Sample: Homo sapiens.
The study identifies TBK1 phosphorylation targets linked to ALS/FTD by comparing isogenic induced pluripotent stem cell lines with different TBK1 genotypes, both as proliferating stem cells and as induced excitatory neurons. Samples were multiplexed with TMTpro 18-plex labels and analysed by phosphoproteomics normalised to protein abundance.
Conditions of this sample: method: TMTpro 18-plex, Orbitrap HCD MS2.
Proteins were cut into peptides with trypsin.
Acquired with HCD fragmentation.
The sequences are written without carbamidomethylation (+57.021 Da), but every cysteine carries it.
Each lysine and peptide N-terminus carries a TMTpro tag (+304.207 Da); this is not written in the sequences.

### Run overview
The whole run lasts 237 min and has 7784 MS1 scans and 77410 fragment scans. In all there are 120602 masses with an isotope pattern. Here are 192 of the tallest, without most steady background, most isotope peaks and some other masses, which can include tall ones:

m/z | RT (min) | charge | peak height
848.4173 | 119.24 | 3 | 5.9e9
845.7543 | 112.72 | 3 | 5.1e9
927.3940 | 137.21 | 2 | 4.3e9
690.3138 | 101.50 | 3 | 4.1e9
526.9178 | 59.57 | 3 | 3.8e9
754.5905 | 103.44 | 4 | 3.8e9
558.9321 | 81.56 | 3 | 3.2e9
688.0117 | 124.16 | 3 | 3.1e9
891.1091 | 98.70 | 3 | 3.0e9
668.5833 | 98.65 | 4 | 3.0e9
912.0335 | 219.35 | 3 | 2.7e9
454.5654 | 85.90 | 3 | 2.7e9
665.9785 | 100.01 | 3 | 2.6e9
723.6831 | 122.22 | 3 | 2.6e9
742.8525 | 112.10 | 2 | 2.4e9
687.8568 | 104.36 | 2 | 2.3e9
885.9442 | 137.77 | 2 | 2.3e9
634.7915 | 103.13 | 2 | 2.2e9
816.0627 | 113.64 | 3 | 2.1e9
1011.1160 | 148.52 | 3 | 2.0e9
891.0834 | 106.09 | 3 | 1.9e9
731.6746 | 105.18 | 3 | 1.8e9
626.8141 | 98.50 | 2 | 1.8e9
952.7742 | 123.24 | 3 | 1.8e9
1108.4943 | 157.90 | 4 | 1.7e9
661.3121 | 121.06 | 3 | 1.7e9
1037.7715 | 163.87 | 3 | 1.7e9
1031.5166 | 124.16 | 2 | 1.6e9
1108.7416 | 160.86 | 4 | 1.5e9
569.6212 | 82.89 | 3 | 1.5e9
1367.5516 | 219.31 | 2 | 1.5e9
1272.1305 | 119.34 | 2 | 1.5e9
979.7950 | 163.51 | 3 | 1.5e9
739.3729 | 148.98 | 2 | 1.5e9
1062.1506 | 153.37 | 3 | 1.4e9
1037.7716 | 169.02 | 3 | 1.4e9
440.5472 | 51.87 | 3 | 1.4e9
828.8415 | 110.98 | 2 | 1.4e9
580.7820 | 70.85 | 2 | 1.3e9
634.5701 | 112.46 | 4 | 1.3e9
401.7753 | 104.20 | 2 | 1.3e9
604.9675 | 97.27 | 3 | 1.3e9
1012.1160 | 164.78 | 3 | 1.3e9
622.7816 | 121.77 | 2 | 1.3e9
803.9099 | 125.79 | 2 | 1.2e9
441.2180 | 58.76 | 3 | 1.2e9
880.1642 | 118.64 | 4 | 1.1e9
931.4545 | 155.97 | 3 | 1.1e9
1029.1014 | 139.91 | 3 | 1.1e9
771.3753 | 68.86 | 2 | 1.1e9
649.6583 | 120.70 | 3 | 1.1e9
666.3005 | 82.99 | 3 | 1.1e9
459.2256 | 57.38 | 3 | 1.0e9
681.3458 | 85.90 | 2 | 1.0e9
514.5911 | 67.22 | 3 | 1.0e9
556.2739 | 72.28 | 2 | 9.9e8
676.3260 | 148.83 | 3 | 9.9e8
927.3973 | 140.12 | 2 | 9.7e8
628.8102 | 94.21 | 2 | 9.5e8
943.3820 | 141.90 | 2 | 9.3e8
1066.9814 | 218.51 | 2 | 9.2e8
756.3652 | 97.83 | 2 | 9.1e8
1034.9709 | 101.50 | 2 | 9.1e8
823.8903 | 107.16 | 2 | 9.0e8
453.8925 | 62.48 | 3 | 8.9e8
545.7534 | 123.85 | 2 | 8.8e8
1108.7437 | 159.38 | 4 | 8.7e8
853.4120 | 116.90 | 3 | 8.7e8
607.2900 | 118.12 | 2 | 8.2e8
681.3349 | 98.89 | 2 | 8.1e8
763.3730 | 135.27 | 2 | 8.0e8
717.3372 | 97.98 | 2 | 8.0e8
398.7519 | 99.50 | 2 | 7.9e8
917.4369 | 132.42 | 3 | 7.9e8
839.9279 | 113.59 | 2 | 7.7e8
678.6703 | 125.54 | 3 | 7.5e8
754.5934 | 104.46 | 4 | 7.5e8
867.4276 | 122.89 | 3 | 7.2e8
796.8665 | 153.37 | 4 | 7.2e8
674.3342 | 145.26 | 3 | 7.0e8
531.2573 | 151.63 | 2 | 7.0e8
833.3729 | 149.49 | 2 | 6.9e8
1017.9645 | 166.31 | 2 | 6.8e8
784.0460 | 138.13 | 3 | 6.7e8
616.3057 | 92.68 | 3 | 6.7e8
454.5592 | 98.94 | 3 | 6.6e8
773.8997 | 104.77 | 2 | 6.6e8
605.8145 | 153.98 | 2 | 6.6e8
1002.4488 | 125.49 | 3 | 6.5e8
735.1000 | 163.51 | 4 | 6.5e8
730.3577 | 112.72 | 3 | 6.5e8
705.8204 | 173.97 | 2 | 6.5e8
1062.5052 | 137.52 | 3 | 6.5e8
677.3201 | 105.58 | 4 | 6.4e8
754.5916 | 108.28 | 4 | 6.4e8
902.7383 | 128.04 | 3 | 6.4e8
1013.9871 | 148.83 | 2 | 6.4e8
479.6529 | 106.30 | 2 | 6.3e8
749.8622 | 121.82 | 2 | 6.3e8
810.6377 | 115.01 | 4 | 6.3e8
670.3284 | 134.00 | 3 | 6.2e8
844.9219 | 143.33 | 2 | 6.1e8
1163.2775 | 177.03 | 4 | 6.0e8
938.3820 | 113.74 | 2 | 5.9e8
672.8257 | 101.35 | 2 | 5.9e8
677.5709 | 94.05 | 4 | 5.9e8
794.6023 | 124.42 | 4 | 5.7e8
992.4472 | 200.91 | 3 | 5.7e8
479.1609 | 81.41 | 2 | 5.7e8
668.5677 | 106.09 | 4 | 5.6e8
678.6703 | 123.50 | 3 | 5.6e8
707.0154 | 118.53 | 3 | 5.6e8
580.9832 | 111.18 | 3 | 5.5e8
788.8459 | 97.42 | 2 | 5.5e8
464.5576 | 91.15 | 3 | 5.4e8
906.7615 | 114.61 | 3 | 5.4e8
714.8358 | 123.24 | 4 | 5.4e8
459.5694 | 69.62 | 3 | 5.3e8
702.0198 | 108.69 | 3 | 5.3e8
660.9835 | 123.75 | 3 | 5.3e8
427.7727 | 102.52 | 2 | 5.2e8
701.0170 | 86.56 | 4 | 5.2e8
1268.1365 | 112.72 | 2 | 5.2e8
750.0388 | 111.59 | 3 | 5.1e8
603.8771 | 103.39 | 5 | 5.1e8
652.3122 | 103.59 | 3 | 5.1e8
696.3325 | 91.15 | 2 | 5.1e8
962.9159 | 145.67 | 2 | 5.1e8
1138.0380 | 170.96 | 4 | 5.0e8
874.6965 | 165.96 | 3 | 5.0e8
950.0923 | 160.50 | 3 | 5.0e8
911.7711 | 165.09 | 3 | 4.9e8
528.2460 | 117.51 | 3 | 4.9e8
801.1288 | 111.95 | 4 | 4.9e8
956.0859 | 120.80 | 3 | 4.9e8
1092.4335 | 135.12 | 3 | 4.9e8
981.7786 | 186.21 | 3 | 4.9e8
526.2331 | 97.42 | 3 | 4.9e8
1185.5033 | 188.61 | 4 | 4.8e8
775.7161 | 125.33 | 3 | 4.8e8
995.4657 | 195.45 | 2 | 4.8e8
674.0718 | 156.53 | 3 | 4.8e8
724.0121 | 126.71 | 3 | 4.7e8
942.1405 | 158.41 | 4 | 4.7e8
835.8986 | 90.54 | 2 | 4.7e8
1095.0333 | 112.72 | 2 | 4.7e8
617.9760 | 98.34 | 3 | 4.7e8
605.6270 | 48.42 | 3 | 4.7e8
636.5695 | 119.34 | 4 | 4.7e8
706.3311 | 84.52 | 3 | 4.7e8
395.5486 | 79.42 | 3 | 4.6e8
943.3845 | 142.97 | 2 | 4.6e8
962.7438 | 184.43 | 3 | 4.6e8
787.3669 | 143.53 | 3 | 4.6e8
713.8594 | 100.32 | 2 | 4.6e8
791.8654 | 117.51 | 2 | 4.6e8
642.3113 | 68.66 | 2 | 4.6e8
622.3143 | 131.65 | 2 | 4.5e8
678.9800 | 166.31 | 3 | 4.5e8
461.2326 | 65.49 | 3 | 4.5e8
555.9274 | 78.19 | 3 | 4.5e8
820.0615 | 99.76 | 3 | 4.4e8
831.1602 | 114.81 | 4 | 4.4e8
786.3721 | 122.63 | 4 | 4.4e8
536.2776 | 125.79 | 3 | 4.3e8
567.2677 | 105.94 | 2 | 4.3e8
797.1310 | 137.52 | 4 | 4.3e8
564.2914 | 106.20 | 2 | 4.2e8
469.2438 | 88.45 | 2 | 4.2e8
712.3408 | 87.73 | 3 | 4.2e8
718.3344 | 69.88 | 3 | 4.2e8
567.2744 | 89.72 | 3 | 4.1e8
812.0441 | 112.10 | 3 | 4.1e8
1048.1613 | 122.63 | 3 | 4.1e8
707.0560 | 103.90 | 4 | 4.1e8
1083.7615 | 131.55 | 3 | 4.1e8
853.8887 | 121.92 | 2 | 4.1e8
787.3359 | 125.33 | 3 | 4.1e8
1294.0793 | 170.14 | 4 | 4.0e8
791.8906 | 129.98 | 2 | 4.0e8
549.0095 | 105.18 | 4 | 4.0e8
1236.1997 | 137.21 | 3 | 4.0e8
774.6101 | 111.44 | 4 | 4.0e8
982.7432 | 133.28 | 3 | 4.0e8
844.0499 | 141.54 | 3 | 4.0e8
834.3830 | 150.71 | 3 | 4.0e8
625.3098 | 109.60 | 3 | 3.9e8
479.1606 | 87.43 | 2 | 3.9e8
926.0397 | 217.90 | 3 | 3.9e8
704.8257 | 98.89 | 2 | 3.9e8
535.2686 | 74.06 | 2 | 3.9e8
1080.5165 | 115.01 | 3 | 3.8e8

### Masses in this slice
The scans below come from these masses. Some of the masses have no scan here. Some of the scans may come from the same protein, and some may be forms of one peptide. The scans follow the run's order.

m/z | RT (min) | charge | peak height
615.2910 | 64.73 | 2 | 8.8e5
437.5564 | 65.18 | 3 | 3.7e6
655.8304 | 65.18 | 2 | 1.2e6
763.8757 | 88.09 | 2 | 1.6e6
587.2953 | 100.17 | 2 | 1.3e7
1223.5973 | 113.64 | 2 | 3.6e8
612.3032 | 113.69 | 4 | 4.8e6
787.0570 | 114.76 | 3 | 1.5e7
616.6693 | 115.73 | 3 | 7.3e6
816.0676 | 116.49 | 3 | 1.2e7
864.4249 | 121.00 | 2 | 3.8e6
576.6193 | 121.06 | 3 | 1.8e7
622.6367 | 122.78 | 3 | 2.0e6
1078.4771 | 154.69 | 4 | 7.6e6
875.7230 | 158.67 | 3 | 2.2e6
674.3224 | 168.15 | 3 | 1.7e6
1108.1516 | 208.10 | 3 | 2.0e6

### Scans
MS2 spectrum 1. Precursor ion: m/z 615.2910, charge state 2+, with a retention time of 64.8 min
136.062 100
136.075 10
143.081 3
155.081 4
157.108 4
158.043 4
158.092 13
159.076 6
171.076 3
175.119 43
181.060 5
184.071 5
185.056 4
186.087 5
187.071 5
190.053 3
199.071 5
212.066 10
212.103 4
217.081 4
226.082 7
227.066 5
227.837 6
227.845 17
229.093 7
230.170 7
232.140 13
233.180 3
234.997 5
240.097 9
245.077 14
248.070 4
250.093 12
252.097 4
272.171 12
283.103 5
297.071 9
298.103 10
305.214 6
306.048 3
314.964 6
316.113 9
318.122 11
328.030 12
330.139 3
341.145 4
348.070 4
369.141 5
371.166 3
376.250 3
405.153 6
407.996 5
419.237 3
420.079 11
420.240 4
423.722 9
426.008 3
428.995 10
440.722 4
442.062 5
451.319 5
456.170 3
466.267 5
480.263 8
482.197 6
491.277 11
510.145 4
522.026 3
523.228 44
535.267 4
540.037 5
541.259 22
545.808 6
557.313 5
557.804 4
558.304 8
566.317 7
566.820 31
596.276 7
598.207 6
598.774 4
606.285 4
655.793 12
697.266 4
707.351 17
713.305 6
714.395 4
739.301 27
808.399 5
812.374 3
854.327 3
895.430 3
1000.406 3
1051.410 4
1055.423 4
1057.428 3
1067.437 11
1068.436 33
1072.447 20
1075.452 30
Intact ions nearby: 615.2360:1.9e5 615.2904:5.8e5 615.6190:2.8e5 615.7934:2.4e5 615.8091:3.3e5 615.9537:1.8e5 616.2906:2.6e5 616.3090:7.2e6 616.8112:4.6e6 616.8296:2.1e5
Suggested sequence: ADTDTSCR, 0.99
Fragment annotation: 157.108 [y1-H2O]; 158.092 [y1-NH3]; 175.119 [y1]; 305.214 [whole tag]; 318.122 [y2-NH3]; 376.250 [b1]; 405.153 [y3-NH3]; 491.277 [b2]; 523.228 [y4]; 606.285 [parent-H2O²⁺]; 707.351 [b4]; 739.301 [y6]; 808.399 [b5]; 854.327 [y7]; 895.430 [b6]

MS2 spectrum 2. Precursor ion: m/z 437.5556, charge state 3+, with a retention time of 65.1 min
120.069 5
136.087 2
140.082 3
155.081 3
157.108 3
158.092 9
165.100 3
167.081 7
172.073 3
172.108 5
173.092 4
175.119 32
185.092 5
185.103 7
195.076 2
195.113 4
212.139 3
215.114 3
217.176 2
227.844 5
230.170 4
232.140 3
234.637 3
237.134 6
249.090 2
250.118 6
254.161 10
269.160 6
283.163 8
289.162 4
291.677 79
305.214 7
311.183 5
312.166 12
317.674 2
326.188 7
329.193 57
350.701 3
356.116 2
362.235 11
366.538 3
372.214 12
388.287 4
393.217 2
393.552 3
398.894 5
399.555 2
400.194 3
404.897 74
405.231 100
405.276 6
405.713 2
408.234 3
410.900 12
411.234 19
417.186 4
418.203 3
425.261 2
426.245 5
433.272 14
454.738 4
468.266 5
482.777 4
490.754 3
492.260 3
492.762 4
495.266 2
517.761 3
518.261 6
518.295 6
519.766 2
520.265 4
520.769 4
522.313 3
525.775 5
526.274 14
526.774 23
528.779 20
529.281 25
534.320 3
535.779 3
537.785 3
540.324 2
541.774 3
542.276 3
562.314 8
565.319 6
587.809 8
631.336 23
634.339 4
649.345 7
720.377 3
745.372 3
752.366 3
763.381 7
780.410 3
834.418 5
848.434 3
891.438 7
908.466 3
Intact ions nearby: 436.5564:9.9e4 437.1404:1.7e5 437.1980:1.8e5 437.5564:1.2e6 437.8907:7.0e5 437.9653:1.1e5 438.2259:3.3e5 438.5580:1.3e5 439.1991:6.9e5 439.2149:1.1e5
Suggested sequence: GAES[Phospho]PRPGR, 0.99
Fragment annotation: 155.081 [int PG]; 157.108 [y1-H2O]; 158.092 [y1-NH3]; 165.100 [y3²⁺]; 175.119 [y1]; 215.114 [y2-NH3]; 232.140 [y2]; 234.637 [y4-NH3²⁺]; 254.161 [int PR]; 283.163 [y5-NH3²⁺]; 291.677 [y5²⁺]; 305.214 [whole tag]; 311.183 [y3-H2O]; 312.166 [y3-NH3]; 326.188 [y6-H3PO4²⁺]; 329.193 [y3]; 362.235 [b1]; 404.897 [parent-H3PO4³⁺]; 405.231 [parent-H3PO4³⁺+i]; 405.276 [a2]; 408.234 [int PRPG]; 433.272 [b2]; 468.266 [y4-NH3]; 534.320 [a3]; 562.314 [b3]; 565.319 [y5-NH3]; 631.336 [b4-H3PO4]; 780.410 [y7-H3PO4]

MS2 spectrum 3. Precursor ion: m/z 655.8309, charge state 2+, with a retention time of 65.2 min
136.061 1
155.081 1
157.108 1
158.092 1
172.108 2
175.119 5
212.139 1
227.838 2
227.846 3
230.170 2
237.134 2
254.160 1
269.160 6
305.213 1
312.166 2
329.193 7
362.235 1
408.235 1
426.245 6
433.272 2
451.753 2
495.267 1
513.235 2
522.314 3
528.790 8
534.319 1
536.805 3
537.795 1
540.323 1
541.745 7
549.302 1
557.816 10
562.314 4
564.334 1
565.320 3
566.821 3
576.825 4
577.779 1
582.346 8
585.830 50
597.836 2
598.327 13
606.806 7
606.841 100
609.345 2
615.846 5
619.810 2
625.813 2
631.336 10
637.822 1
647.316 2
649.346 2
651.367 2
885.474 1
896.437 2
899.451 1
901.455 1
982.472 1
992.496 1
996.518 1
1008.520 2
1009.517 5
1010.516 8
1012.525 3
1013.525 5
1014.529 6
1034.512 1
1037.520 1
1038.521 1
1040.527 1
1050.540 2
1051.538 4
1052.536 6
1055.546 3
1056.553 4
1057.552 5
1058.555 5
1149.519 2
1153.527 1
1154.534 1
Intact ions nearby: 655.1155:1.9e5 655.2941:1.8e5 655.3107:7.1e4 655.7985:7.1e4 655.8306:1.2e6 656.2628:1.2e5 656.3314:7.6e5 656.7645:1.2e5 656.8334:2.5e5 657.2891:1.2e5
Same neutral mass as scan 2, in a different charge state and at about the same time. Shared peaks include scan 2's b1, b2, b3, y1 and y3.
Suggested sequence: GAES[Phospho]PRPGR, 0.99
Fragment annotation: 157.108 [y1-H2O]; 158.092 [y1-NH3]; 175.119 [y1]; 305.213 [whole tag]; 312.166 [y3-NH3]; 329.193 [y3]; 362.235 [b1]; 408.235 [int PRPG]; 433.272 [b2]; 534.319 [a3]; 562.314 [b3]; 565.320 [y5-NH3]; 582.346 [y5]; 606.841 [parent-H3PO4²⁺]; 631.336 [b4-H3PO4]; 647.316 [parent-NH3²⁺]; 651.367 [y6-H3PO4]; 982.472 [b6]

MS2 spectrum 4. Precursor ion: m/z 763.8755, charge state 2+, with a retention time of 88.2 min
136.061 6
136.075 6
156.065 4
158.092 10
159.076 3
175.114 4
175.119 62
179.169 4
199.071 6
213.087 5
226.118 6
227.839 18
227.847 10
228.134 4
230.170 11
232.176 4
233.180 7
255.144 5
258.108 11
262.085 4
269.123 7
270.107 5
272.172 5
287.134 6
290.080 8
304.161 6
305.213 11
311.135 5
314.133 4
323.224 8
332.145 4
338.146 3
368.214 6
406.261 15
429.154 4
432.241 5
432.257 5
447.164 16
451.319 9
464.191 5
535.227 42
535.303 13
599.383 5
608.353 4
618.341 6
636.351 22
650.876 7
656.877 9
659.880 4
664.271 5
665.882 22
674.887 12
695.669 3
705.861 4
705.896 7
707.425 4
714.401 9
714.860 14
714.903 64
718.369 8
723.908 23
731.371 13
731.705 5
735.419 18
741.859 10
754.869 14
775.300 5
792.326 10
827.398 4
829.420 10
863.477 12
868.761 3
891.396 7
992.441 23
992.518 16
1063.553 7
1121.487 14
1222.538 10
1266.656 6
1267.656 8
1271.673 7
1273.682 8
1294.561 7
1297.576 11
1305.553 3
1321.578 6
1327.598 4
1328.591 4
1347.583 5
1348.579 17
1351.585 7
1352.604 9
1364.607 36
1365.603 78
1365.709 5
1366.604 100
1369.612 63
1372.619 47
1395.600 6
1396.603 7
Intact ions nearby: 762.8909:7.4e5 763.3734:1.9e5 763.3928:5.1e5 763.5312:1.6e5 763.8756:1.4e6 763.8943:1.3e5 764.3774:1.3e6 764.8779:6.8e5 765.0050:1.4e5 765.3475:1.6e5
Suggested sequence: TETVQEACER, 0.99
Fragment annotation: 158.092 [y1-NH3]; 175.119 [y1]; 287.134 [y2-NH3]; 304.161 [y2]; 305.213 [whole tag]; 406.261 [b1]; 447.164 [y3-NH3]; 464.191 [y3]; 535.227 [y4]; 535.303 [b2]; 608.353 [a3]; 618.341 [b3-H2O]; 636.351 [b3]; 664.271 [y5]; 707.425 [a4]; 735.419 [b4]; 754.869 [parent-H2O²⁺]; 775.300 [y6-NH3]; 792.326 [y6]; 863.477 [b5]; 891.396 [y7]; 992.441 [y8]; 992.518 [b6]; 1063.553 [b7]; 1121.487 [y9]

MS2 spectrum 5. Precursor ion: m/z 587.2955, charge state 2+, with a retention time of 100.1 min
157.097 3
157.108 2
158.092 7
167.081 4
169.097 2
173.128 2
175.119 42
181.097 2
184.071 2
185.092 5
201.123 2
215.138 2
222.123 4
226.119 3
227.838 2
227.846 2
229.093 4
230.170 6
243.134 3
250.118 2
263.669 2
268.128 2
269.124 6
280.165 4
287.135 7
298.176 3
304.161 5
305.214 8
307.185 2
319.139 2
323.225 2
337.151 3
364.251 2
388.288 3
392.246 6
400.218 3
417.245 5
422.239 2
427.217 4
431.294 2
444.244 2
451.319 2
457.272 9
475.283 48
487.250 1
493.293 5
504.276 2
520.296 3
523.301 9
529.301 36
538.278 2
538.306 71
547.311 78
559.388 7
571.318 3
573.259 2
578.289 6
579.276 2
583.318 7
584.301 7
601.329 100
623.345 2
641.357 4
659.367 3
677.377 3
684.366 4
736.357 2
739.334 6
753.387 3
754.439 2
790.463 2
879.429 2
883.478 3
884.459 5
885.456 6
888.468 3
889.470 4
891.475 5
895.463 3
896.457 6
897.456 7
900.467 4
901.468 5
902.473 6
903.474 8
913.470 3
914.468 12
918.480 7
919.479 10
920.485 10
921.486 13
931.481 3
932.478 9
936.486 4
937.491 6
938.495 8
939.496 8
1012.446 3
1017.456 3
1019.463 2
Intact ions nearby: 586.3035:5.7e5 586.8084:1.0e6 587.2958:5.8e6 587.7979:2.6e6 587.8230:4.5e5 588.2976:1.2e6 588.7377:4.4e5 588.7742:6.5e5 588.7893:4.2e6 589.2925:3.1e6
Suggested sequence: ST[Phospho]PSLER, 0.99
Fragment annotation: 157.097 [int PS-CO]; 157.108 [y1-H2O]; 158.092 [y1-NH3]; 167.081 [int PS-H2O]; 173.128 [int SL-CO]; 175.119 [y1]; 185.092 [int PS]; 201.123 [int SL]; 215.138 [int LE-CO]; 243.134 [int LE]; 280.165 [int PSL-H2O]; 287.135 [y2-NH3]; 298.176 [int PSL]; 304.161 [y2]; 305.214 [whole tag]; 364.251 [a1]; 392.246 [b1]; 400.218 [y3-NH3]; 417.245 [y3]; 427.217 [int PSLE]; 475.283 [b2-H3PO4]; 487.250 [y4-NH3]; 504.276 [y4]; 538.306 [parent-H3PO4²⁺]; 573.259 [b2]; 578.289 [parent-H2O²⁺]; 583.318 [y5-H2O]; 584.301 [y5-NH3]; 601.329 [y5]; 659.367 [b4-H3PO4]; 684.366 [y6-H3PO4]; 739.334 [b4-H2O]

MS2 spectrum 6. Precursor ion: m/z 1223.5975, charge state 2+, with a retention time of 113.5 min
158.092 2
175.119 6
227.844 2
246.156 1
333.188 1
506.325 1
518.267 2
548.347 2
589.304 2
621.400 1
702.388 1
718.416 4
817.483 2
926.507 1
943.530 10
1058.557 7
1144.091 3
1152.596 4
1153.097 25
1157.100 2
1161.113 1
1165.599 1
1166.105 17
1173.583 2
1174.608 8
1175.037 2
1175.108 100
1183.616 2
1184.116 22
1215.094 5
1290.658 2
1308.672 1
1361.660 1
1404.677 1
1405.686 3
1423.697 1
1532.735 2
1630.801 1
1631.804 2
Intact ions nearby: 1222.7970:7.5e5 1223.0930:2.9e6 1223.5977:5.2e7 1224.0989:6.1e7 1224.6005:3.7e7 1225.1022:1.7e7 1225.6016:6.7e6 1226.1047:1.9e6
Suggested sequence: SRTS[Phospho]VQTEDDQLIAGQSAR, 0.65 / SRT[Phospho]SVQTEDDQLIAGQSAR, 0.25 / S[Phospho]RTSVQTEDDQLIAGQSAR, 0.05
Same sequence; the site is what is uncertain.
Fragment annotation for the leading candidate: 158.092 [y1-NH3]; 175.119 [y1]; 246.156 [y2]; 333.188 [y3]; 518.267 [y5]; 548.347 [b2]; 589.304 [y6]; 621.400 [a3]; 702.388 [y7]; 718.416 [b4-H3PO4]; 817.483 [b5-H3PO4]; 926.507 [y9-NH3]; 943.530 [y9]; 1058.557 [y10]; 1173.583 [y11]; 1174.608 [parent-H3PO4²⁺]; 1215.094 [parent-NH3²⁺]; 1290.658 [b9-H3PO4]; 1405.686 [b10-H3PO4]; 1630.801 [y15]; 1631.804 [y15+i]

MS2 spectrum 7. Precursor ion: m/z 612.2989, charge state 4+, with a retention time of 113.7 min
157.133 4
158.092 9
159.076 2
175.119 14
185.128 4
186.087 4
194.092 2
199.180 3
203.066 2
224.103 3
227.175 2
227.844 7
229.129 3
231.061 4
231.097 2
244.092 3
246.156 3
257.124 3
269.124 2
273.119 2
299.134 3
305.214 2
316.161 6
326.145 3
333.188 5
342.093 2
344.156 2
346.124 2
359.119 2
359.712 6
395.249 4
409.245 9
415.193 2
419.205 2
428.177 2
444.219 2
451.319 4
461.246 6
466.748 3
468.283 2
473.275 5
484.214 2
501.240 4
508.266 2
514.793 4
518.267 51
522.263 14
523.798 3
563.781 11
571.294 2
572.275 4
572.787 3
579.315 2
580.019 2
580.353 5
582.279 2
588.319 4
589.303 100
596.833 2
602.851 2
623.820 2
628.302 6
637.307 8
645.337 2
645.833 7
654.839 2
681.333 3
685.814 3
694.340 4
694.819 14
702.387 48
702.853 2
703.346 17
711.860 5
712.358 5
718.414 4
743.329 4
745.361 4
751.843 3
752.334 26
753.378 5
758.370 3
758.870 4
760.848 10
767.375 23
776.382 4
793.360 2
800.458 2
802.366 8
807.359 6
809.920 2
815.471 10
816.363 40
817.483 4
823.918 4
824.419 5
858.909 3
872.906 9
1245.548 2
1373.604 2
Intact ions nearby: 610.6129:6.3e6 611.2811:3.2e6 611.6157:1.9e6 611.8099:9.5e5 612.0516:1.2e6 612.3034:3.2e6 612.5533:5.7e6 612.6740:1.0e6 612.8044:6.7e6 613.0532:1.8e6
Suggested sequence: S[Phospho]RTSVQTEDDQLIAGQSAR, 0.40 / SRTS[Phospho]VQTEDDQLIAGQSAR, 0.35 / SRT[Phospho]SVQTEDDQLIAGQSAR, 0.15
Same sequence; the site is what is uncertain.
Fragment annotation for the leading candidate: 157.133 [int IA-CO]; 158.092 [y1-NH3]; 159.076 [int SA]; 175.119 [y1]; 185.128 [int IA]; 186.087 [int GQ]; 199.180 [int LI-CO]; 203.066 [int DD-CO]; 227.175 [int LI]; 229.129 [y2-NH3]; 231.061 [int DD]; 231.097 [int TE]; 244.092 [int DQ]; 246.156 [y2]; 257.124 [int AGQ]; 273.119 [int GQS]; 305.214 [whole tag]; 316.161 [y3-NH3]; 333.188 [y3]; 344.156 [int AGQS]; 346.124 [int TED]; 359.119 [int DDQ]; 359.712 [b4-H3PO4²⁺]; 409.245 [b5-H3PO4²⁺]; 444.219 [a1]; 461.246 [y4]; 473.275 [b6-H3PO4²⁺]; 501.240 [y5-NH3]; 518.267 [y5]; 522.263 [b6²⁺]; 523.798 [b7-H3PO4²⁺]; 563.781 [b7-H2O²⁺]; 571.294 [y6-H2O]; 572.275 [y6-NH3]; 572.787 [b7²⁺]; 588.319 [b8-H3PO4²⁺]; 589.303 [y6]; 637.307 [b8²⁺]; 645.833 [b9-H3PO4²⁺]; 685.814 [b9-H2O²⁺]; 694.819 [b9²⁺]; 702.387 [y7]; 703.346 [b10-H3PO4²⁺]; 718.414 [b4-H3PO4]; 743.329 [b10-H2O²⁺]; 752.334 [b10²⁺]; 767.375 [b11-H3PO4²⁺]; 807.359 [b11-H2O²⁺]; 815.471 [y8]; 816.363 [b11²⁺]; 817.483 [b5-H3PO4]; 823.918 [b12-H3PO4²⁺]; 824.419 [b12-H3PO4²⁺+i]; 872.906 [b12²⁺]

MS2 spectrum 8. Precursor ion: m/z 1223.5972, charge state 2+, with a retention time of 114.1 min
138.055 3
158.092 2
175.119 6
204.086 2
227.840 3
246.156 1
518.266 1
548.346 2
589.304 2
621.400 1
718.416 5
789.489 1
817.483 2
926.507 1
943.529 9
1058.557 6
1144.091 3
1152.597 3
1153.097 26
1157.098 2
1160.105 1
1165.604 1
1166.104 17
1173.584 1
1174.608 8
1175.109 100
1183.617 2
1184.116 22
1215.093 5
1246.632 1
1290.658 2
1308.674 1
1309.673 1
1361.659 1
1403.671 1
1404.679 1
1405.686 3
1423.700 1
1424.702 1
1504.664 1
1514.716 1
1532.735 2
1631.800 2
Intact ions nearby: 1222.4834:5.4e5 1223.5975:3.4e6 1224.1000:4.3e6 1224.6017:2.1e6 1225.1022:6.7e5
Suggested sequence: SRTS[Phospho]VQTEDDQLIAGQSAR, 0.65 / SRT[Phospho]SVQTEDDQLIAGQSAR, 0.30 / S[Phospho]RTSVQTEDDQLIAGQSAR, 0.05
Same sequence; the site is what is uncertain.
Fragment annotation for the leading candidate: 158.092 [y1-NH3]; 175.119 [y1]; 246.156 [y2]; 518.266 [y5]; 548.346 [b2]; 589.304 [y6]; 621.400 [a3]; 718.416 [b4-H3PO4]; 817.483 [b5-H3PO4]; 926.507 [y9-NH3]; 943.529 [y9]; 1058.557 [y10]; 1173.584 [y11]; 1174.608 [parent-H3PO4²⁺]; 1215.093 [parent-NH3²⁺]; 1290.658 [b9-H3PO4]; 1403.671 [y13]; 1404.679 [y13+i]; 1405.686 [b10-H3PO4]; 1514.716 [y14-NH3]

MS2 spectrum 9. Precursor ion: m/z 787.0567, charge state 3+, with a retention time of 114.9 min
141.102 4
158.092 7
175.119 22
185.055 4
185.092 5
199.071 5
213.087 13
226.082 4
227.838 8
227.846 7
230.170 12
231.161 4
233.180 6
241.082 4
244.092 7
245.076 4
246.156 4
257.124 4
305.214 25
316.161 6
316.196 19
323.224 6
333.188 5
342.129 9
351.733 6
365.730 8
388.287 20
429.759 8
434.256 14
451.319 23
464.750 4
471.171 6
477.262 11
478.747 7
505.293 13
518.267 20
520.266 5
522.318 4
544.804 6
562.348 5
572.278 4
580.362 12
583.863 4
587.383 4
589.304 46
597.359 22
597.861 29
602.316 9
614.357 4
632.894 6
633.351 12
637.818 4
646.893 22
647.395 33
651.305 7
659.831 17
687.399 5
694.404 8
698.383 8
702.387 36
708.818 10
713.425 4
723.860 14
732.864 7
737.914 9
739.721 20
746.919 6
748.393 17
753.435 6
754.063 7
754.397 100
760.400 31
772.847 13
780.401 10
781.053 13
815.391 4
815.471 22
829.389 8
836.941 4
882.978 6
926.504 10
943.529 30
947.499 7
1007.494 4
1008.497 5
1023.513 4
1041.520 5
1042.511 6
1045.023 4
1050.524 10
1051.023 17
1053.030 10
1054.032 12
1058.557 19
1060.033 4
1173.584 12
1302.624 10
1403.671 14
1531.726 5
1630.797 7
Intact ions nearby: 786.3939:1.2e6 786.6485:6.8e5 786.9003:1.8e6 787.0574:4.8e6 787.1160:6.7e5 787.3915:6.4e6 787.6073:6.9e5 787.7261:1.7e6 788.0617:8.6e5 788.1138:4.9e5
Suggested sequence: RTS[Phospho]VQTEDDQLIAGQSAR, 0.85 / RT[Phospho]SVQTEDDQLIAGQSAR, 0.15
Same sequence; the site is what is uncertain.
Fragment annotation for the leading candidate: 158.092 [y1-NH3]; 175.119 [y1]; 231.161 [b1²⁺]; 244.092 [int DQ]; 245.076 [int ED]; 246.156 [y2]; 257.124 [int AGQ]; 305.214 [whole tag]; 316.161 [y3-NH3]; 316.196 [b3-H3PO4²⁺]; 333.188 [y3]; 365.730 [b4-H3PO4²⁺]; 429.759 [b5-H3PO4²⁺]; 478.747 [b5²⁺]; 518.267 [y5]; 520.266 [b6-H2O²⁺]; 544.804 [b7-H3PO4²⁺]; 572.278 [y6-NH3]; 589.304 [y6]; 602.316 [b8-H3PO4²⁺]; 651.305 [b8²⁺]; 659.831 [b9-H3PO4²⁺]; 702.387 [y7]; 708.818 [b9²⁺]; 723.860 [b10-H3PO4²⁺]; 754.397 [parent-H3PO4³⁺]; 772.847 [b10²⁺]; 780.401 [b11-H3PO4²⁺]; 781.053 [parent-H2O³⁺]; 815.471 [y8]; 829.389 [b11²⁺]; 836.941 [b12-H3PO4²⁺]; 926.504 [y9-NH3]; 943.529 [y9]; 1041.520 [y10-NH3]; 1058.557 [y10]; 1173.584 [y11]; 1302.624 [y12]; 1403.671 [y13]; 1531.726 [y14]; 1630.797 [y15]

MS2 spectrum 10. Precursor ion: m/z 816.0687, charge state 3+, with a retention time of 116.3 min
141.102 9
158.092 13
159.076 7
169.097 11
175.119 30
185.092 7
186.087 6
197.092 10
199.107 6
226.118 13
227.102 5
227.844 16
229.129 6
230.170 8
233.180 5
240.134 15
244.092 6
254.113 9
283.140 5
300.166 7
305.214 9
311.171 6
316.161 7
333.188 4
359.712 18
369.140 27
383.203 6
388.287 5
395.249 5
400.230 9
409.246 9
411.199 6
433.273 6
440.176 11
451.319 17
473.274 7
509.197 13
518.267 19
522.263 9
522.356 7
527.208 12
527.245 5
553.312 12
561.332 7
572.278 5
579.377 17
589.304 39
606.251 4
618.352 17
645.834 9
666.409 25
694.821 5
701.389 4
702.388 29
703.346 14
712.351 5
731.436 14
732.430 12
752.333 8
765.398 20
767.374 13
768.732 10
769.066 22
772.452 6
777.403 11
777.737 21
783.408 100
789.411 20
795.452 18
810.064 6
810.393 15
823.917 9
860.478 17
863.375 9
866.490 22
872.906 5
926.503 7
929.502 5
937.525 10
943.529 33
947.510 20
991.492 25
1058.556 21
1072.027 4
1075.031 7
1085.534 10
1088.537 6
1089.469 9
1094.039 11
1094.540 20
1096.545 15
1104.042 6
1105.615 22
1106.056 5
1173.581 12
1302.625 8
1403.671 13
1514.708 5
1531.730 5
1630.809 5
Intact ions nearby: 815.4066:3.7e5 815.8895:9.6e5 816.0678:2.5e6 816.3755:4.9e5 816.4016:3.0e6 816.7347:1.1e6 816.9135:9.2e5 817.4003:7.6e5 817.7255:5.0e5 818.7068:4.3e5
Relative to scan 9, the neutral mass is about 87.04 Da heavier. Shared peaks include scan 9's y7, y9, y10, y11, y12, y13, y14 and y15. Moved by the same mass, divided by the ion's charge: that scan's b5²⁺ to 522.263 (b6²⁺ here), b8²⁺ to 694.821 (b9²⁺ here), b9²⁺ to 752.333 (b10²⁺ here), b11²⁺ to 872.906 (b12²⁺ here).
Suggested sequence: S[Phospho]RTSVQTEDDQLIAGQSAR, 0.50 / SRTS[Phospho]VQTEDDQLIAGQSAR, 0.35 / SRT[Phospho]SVQTEDDQLIAGQSAR, 0.10
Same sequence; the site is what is uncertain.
Fragment annotation for the leading candidate: 158.092 [y1-NH3]; 175.119 [y1]; 229.129 [y2-NH3]; 305.214 [whole tag]; 316.161 [y3-NH3]; 333.188 [y3]; 359.712 [b4-H3PO4²⁺]; 409.246 [b5-H3PO4²⁺]; 473.274 [b6-H3PO4²⁺]; 518.267 [y5]; 522.263 [b6²⁺]; 572.278 [y6-NH3]; 589.304 [y6]; 645.834 [b9-H3PO4²⁺]; 694.821 [b9²⁺]; 702.388 [y7]; 703.346 [b10-H3PO4²⁺]; 752.333 [b10²⁺]; 767.374 [b11-H3PO4²⁺]; 783.408 [parent-H3PO4³⁺]; 810.064 [parent-H2O³⁺]; 810.393 [parent-NH3³⁺]; 823.917 [b12-H3PO4²⁺]; 872.906 [b12²⁺]; 926.503 [y9-NH3]; 943.529 [y9]; 1058.556 [y10]; 1173.581 [y11]; 1302.625 [y12]; 1403.671 [y13]; 1514.708 [y14-NH3]; 1531.730 [y14]; 1630.809 [y15]

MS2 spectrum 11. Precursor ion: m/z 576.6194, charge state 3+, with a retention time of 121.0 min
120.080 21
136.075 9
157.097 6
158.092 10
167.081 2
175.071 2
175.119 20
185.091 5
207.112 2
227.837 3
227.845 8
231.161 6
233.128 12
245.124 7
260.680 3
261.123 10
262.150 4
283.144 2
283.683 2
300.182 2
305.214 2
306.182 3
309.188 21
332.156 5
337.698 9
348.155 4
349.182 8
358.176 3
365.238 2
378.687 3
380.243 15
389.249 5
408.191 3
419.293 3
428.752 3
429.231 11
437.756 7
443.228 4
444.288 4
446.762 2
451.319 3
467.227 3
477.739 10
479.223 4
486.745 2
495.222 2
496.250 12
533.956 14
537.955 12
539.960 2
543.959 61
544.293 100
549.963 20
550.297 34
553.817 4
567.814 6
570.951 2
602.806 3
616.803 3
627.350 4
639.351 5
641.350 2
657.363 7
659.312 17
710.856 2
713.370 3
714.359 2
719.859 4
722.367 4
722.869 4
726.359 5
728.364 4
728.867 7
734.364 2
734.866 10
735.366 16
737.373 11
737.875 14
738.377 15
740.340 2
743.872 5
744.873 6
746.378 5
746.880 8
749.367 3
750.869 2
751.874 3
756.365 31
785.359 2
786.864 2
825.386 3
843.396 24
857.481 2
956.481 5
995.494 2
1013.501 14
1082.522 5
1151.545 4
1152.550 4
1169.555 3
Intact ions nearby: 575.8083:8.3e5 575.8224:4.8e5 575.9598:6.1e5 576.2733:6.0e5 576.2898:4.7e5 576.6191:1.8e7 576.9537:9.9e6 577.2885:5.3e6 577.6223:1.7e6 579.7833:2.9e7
Suggested sequence: RSS[Phospho]GISPYFSSR, 0.90 / RS[Phospho]SGISPYFSSR, 0.10
Same sequence; the site is what is uncertain.
Fragment annotation for the leading candidate: 120.080 [immonium F]; 136.075 [immonium Y]; 157.097 [int SP-CO]; 158.092 [y1-NH3]; 167.081 [int SP-H2O]; 175.071 [int SS]; 175.119 [y1]; 185.091 [int SP]; 231.161 [b1²⁺]; 233.128 [int PY-CO]; 245.124 [y2-NH3]; 261.123 [int PY]; 262.150 [y2]; 305.214 [whole tag]; 309.188 [b3-H3PO4²⁺]; 332.156 [y3-NH3]; 337.698 [b4-H3PO4²⁺]; 348.155 [int SPY]; 349.182 [y3]; 358.176 [b3²⁺]; 378.687 [y6²⁺]; 408.191 [int PYF]; 437.756 [b6-H3PO4²⁺]; 443.228 [b5²⁺]; 477.739 [b6-H2O²⁺]; 479.223 [y4-NH3]; 486.745 [b6²⁺]; 495.222 [int SPYF]; 496.250 [y4]; 543.959 [parent-H3PO4³⁺]; 544.293 [parent-H3PO4³⁺+i]; 567.814 [b8-H3PO4²⁺]; 616.803 [b8²⁺]; 641.350 [b9-H3PO4²⁺]; 659.312 [y5]; 756.365 [y6]; 825.386 [y7-H2O]; 843.396 [y7]; 956.481 [y8]; 995.494 [y9-H2O]; 1013.501 [y9]; 1082.522 [y10-H3PO4]; 1169.555 [y11-H3PO4]

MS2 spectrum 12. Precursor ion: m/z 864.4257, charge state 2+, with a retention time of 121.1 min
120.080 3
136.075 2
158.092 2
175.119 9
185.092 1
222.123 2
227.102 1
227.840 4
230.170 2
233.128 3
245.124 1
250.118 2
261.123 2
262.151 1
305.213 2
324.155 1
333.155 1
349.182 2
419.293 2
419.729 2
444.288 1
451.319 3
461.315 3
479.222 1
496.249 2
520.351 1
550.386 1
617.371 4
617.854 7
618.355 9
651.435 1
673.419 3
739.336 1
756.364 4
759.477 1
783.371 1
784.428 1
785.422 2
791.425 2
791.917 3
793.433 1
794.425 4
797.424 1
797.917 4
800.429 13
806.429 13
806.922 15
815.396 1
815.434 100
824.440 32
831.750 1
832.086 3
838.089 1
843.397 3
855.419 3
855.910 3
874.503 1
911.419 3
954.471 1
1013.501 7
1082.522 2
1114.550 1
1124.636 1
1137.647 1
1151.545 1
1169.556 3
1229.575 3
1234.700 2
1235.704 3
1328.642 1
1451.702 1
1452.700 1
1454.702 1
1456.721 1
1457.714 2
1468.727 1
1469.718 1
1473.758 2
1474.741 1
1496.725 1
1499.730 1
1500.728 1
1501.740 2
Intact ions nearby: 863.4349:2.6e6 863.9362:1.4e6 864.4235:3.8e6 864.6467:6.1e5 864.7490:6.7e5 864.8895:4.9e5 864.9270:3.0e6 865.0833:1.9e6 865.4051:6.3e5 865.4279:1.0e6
The same neutral mass as scan 11, at another charge and at about the same time. Shared peaks include that scan's y1, y2, y3, y4, y6, y7 and y9.
Suggested sequence: RSS[Phospho]GISPYFSSR, 0.85 / RS[Phospho]SGISPYFSSR, 0.10
Same sequence; the site is what is uncertain.
Fragment annotation for the leading candidate: 120.080 [immonium F]; 136.075 [immonium Y]; 158.092 [y1-NH3]; 175.119 [y1]; 185.092 [int SP]; 233.128 [int PY-CO]; 245.124 [y2-NH3]; 261.123 [int PY]; 262.151 [y2]; 305.213 [whole tag]; 349.182 [y3]; 461.315 [b1]; 479.222 [y4-NH3]; 496.249 [y4]; 520.351 [a2]; 617.371 [b3-H3PO4]; 739.336 [y6-NH3]; 756.364 [y6]; 815.434 [parent-H3PO4²⁺]; 843.397 [y7]; 855.419 [parent-H2O²⁺]; 855.910 [parent-NH3²⁺]; 874.503 [b6-H3PO4]; 954.471 [b6-H2O]; 1013.501 [y9]; 1082.522 [y10-H3PO4]; 1169.556 [y11-H3PO4]

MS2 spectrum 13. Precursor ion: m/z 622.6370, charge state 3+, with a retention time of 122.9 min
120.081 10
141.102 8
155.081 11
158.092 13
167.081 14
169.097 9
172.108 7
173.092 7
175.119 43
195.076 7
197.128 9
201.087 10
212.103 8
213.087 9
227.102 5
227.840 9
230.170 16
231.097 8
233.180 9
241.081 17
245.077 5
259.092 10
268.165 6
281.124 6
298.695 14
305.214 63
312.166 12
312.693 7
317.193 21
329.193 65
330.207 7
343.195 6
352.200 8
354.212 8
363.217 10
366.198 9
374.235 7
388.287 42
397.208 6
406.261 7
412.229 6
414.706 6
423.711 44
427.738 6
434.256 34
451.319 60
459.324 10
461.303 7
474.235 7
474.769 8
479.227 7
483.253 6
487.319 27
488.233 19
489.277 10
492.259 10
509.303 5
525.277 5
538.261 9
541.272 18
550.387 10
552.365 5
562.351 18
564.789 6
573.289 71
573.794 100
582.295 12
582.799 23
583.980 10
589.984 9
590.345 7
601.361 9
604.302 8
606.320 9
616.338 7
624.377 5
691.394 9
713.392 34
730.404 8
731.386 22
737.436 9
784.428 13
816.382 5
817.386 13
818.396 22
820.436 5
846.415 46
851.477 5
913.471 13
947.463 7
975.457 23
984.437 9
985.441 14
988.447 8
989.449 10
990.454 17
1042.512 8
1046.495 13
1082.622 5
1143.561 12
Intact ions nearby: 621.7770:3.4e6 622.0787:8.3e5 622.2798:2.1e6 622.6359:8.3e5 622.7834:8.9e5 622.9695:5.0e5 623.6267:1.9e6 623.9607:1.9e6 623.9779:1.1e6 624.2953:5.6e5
Suggested sequence: S[Phospho]LHTEEAPALDAAR at M+1, 0.90
Fragment annotation: 158.092 [y1-NH3]; 175.119 [y1]; 305.214 [whole tag]; 312.693 [b3-H3PO4²⁺]; 317.193 [y3]; 363.217 [b4-H3PO4²⁺]; 427.738 [b5-H3PO4²⁺]; 487.319 [b2-H3PO4]; 492.259 [b6-H3PO4²⁺]; 616.338 [y6]; 624.377 [b3-H3PO4]; 713.392 [y7]; 784.428 [y8]; 913.471 [y9]; 1042.512 [y10]; 1143.561 [y11]

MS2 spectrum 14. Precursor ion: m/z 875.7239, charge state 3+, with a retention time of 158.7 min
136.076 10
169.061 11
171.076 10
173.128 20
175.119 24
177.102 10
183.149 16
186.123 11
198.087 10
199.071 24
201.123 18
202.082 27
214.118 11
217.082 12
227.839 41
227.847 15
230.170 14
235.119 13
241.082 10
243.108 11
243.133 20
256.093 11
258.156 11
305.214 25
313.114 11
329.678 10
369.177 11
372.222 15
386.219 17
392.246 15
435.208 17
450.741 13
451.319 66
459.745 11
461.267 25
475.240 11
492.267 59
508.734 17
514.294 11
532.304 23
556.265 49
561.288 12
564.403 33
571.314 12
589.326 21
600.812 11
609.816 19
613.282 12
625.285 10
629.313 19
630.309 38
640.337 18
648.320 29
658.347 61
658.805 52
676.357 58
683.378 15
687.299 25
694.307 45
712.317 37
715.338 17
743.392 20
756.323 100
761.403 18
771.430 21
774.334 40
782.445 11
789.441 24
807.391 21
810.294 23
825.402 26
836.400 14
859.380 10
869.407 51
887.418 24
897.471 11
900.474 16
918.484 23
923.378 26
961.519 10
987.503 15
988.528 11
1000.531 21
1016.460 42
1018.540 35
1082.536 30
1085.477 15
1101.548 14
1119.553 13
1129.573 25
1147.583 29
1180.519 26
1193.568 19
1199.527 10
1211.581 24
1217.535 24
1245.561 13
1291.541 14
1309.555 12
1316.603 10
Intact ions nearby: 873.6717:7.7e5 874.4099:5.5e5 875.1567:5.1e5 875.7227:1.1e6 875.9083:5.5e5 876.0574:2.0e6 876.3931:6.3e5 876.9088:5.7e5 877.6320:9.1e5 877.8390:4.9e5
Suggested sequence: SS[Phospho]AGSLESNVEGSIISS[Phospho]PHM[Oxidation]R, 0.90 / S[Phospho]SAGSLESNVEGSIISS[Phospho]PHM[Oxidation]R, 0.10
Same sequence; the site is what is uncertain.
Fragment annotation for the leading candidate: 175.119 [y1]; 258.156 [y2-CH4SO]; 305.214 [whole tag]; 392.246 [b1]; 461.267 [b2-H3PO4]; 492.267 [y4-CH4SO]; 532.304 [b3-H3PO4]; 556.265 [y4]; 589.326 [b4-H3PO4]; 625.285 [y5-H3PO4]; 676.357 [b5-H3PO4]; 687.299 [b4]; 712.317 [y6-H3PO4]; 756.323 [b5-H2O]; 774.334 [b5]; 789.441 [b6-H3PO4]; 810.294 [y6]; 825.402 [y7-H3PO4]; 859.380 [y7-CH4SO]; 869.407 [b6-H2O]; 887.418 [b6]; 918.484 [b7-H3PO4]; 923.378 [y7]; 1016.460 [b7]; 1082.536 [y10-H3PO4]; 1085.477 [b8-H2O]; 1119.553 [b9-H3PO4]; 1180.519 [y10]; 1199.527 [b9-H2O]; 1211.581 [y11-H3PO4]; 1217.535 [b9]; 1245.561 [y11-CH4SO]; 1291.541 [y11-H2O]; 1309.555 [y11]; 1316.603 [b10]

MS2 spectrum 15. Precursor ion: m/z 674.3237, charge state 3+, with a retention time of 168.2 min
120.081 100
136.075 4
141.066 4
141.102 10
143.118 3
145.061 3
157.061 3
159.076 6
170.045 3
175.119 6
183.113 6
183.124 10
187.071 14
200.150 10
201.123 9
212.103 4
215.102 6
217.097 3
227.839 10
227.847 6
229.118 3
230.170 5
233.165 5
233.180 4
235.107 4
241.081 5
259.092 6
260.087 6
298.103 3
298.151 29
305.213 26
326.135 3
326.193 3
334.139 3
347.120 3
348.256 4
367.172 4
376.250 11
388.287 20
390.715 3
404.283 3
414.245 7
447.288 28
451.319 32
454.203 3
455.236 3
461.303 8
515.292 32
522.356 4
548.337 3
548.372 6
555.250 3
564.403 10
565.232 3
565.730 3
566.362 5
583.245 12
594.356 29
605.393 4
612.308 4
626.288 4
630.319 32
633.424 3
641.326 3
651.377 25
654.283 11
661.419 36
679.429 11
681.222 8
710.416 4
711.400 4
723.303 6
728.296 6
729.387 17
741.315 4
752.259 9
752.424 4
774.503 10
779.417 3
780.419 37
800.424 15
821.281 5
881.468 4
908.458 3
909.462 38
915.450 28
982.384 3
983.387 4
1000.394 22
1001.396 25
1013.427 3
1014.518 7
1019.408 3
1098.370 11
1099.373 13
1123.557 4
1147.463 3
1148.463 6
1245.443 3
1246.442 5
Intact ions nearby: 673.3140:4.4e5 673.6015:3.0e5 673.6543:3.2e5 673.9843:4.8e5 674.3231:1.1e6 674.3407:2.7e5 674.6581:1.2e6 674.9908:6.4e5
Suggested sequence: AAFGEEVDAVDTGIS[Phospho]R, 0.95 / AAFGEEVDAVDT[Phospho]GISR, 0.05
Same sequence; the site is what is uncertain.
Fragment annotation for the leading candidate: 120.081 [immonium F]; 141.066 [int TG-H2O]; 159.076 [int TG]; 175.119 [y1]; 187.071 [int GE]; 201.123 [int EV-CO]; 215.102 [int VD]; 229.118 [int EV]; 241.081 [int EE-H2O]; 259.092 [int EE]; 305.213 [whole tag]; 334.139 [int FGE]; 348.256 [a1]; 376.250 [b1]; 414.245 [y4-H3PO4]; 447.288 [b2]; 515.292 [y5-H3PO4]; 566.362 [a3]; 594.356 [b3]; 630.319 [y6-H3PO4]; 651.377 [b4]; 728.296 [y6]; 729.387 [y7-H3PO4]; 752.424 [a5]; 780.419 [b5]; 800.424 [y8-H3PO4]; 881.468 [a6]; 909.462 [b6]; 915.450 [y9-H3PO4]; 1013.427 [y9]; 1014.518 [y10-H3PO4]; 1123.557 [b8]

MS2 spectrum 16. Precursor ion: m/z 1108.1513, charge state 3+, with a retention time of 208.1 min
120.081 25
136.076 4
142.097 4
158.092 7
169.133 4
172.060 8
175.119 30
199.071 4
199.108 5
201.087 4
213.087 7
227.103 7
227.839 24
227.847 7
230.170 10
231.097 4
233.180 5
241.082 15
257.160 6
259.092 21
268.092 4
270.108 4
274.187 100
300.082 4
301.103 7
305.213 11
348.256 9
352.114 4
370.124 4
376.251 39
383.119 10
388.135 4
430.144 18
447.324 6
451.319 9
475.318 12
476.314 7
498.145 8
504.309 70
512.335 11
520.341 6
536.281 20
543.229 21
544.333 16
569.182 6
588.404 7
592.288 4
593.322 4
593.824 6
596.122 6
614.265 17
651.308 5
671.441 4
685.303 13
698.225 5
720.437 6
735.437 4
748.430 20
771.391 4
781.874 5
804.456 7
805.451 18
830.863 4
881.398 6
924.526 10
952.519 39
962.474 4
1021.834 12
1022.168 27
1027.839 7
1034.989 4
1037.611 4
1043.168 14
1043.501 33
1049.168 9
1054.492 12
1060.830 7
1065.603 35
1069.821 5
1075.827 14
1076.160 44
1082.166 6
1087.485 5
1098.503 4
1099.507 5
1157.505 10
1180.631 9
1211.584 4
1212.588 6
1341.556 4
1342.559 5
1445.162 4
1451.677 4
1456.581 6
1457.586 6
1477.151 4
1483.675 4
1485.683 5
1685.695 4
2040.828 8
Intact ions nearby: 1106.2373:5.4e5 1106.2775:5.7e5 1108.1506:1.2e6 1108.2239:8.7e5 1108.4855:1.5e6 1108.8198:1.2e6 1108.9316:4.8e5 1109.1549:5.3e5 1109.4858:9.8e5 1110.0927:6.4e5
Suggested sequence: AVLM[Oxidation]IRT[Phospho]PEELDDS[Phospho]DFETEDFDVR, 0.99
Fragment annotation: 120.081 [immonium F]; 158.092 [y1-NH3]; 175.119 [y1]; 257.160 [y2-NH3]; 274.187 [y2]; 305.213 [whole tag]; 348.256 [a1]; 376.251 [b1]; 447.324 [a2]; 475.318 [b2]; 536.281 [y4]; 544.333 [b7-H3PO4²⁺]; 588.404 [b3]; 593.322 [b7²⁺]; 593.824 [b7²⁺+i]; 651.308 [y5]; 671.441 [b4-CH4SO]; 735.437 [b4]; 881.398 [y7]; 1157.505 [y9]; 1341.556 [y11-H3PO4]; 1342.559 [y11-H3PO4+i]; 1456.581 [y12-H3PO4]; 1457.586 [y12-H3PO4+i]

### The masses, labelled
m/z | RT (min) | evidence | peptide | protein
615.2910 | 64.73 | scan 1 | ADTDTSCR | IQSEC1 (or a close relative)
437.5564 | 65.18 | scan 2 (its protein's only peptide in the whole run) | GAES[Phospho]PRPGR | TAP1 (rests on one peptide)
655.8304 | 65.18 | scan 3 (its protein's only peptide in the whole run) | GAES[Phospho]PRPGR | TAP1 (rests on one peptide)
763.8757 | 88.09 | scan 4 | TETVQEACER | DFFA
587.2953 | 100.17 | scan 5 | ST[Phospho]PSLER | IQSEC1 (or a close relative)
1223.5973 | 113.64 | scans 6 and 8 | SRTS[Phospho]VQTEDDQLIAGQSAR (site uncertain) | CTNNA1 (or a close relative)
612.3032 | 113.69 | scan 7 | S[Phospho]RTSVQTEDDQLIAGQSAR (site uncertain) | CTNNA1 (or a close relative)
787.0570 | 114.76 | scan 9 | RTS[Phospho]VQTEDDQLIAGQSAR (site uncertain) | CTNNA1 (or a close relative)
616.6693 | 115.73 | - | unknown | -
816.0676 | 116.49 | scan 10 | S[Phospho]RTSVQTEDDQLIAGQSAR (site uncertain) | CTNNA1 (or a close relative)
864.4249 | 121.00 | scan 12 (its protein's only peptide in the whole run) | RSS[Phospho]GISPYFSSR (site uncertain) | GLI2 (rests on one peptide)
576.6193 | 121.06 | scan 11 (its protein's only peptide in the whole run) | RSS[Phospho]GISPYFSSR (site uncertain) | GLI2 (rests on one peptide)
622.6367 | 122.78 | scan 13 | S[Phospho]LHTEEAPALDAAR at M+1 | IQSEC1 (or a close relative)
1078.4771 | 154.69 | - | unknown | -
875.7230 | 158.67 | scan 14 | SS[Phospho]AGSLESNVEGSIISS[Phospho]PHM[Oxidation]R (site uncertain) | IQSEC1
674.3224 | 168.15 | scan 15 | AAFGEEVDAVDTGIS[Phospho]R (site uncertain) | DFFA
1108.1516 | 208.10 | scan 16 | AVLM[Oxidation]IRT[Phospho]PEELDDS[Phospho]DFETEDFDVR | CTNNA1

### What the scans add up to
- Scans 1, 5, 13 and 14: 4 peptides of Isoform 3 of IQ motif and SEC7 domain-containing protein 1 (IQSEC1, Q6DN90-3). These scans cover residues 248-261, 339-353 and 925-945 of its 1114 residues. 3 of the peptides could also come from a close relative.
- Scans 4 and 15: 2 peptides of DNA fragmentation factor subunit alpha (DFFA, O00273). These scans cover residues 214-229 and 282-291 of its 331 residues.
- Scans 6, 7, 8, 9, 10 and 16: 3 peptides of Catenin alpha-1 (CTNNA1, P35221). These scans cover residues 628-670 of its 906 residues. 2 of the peptides could also come from a close relative.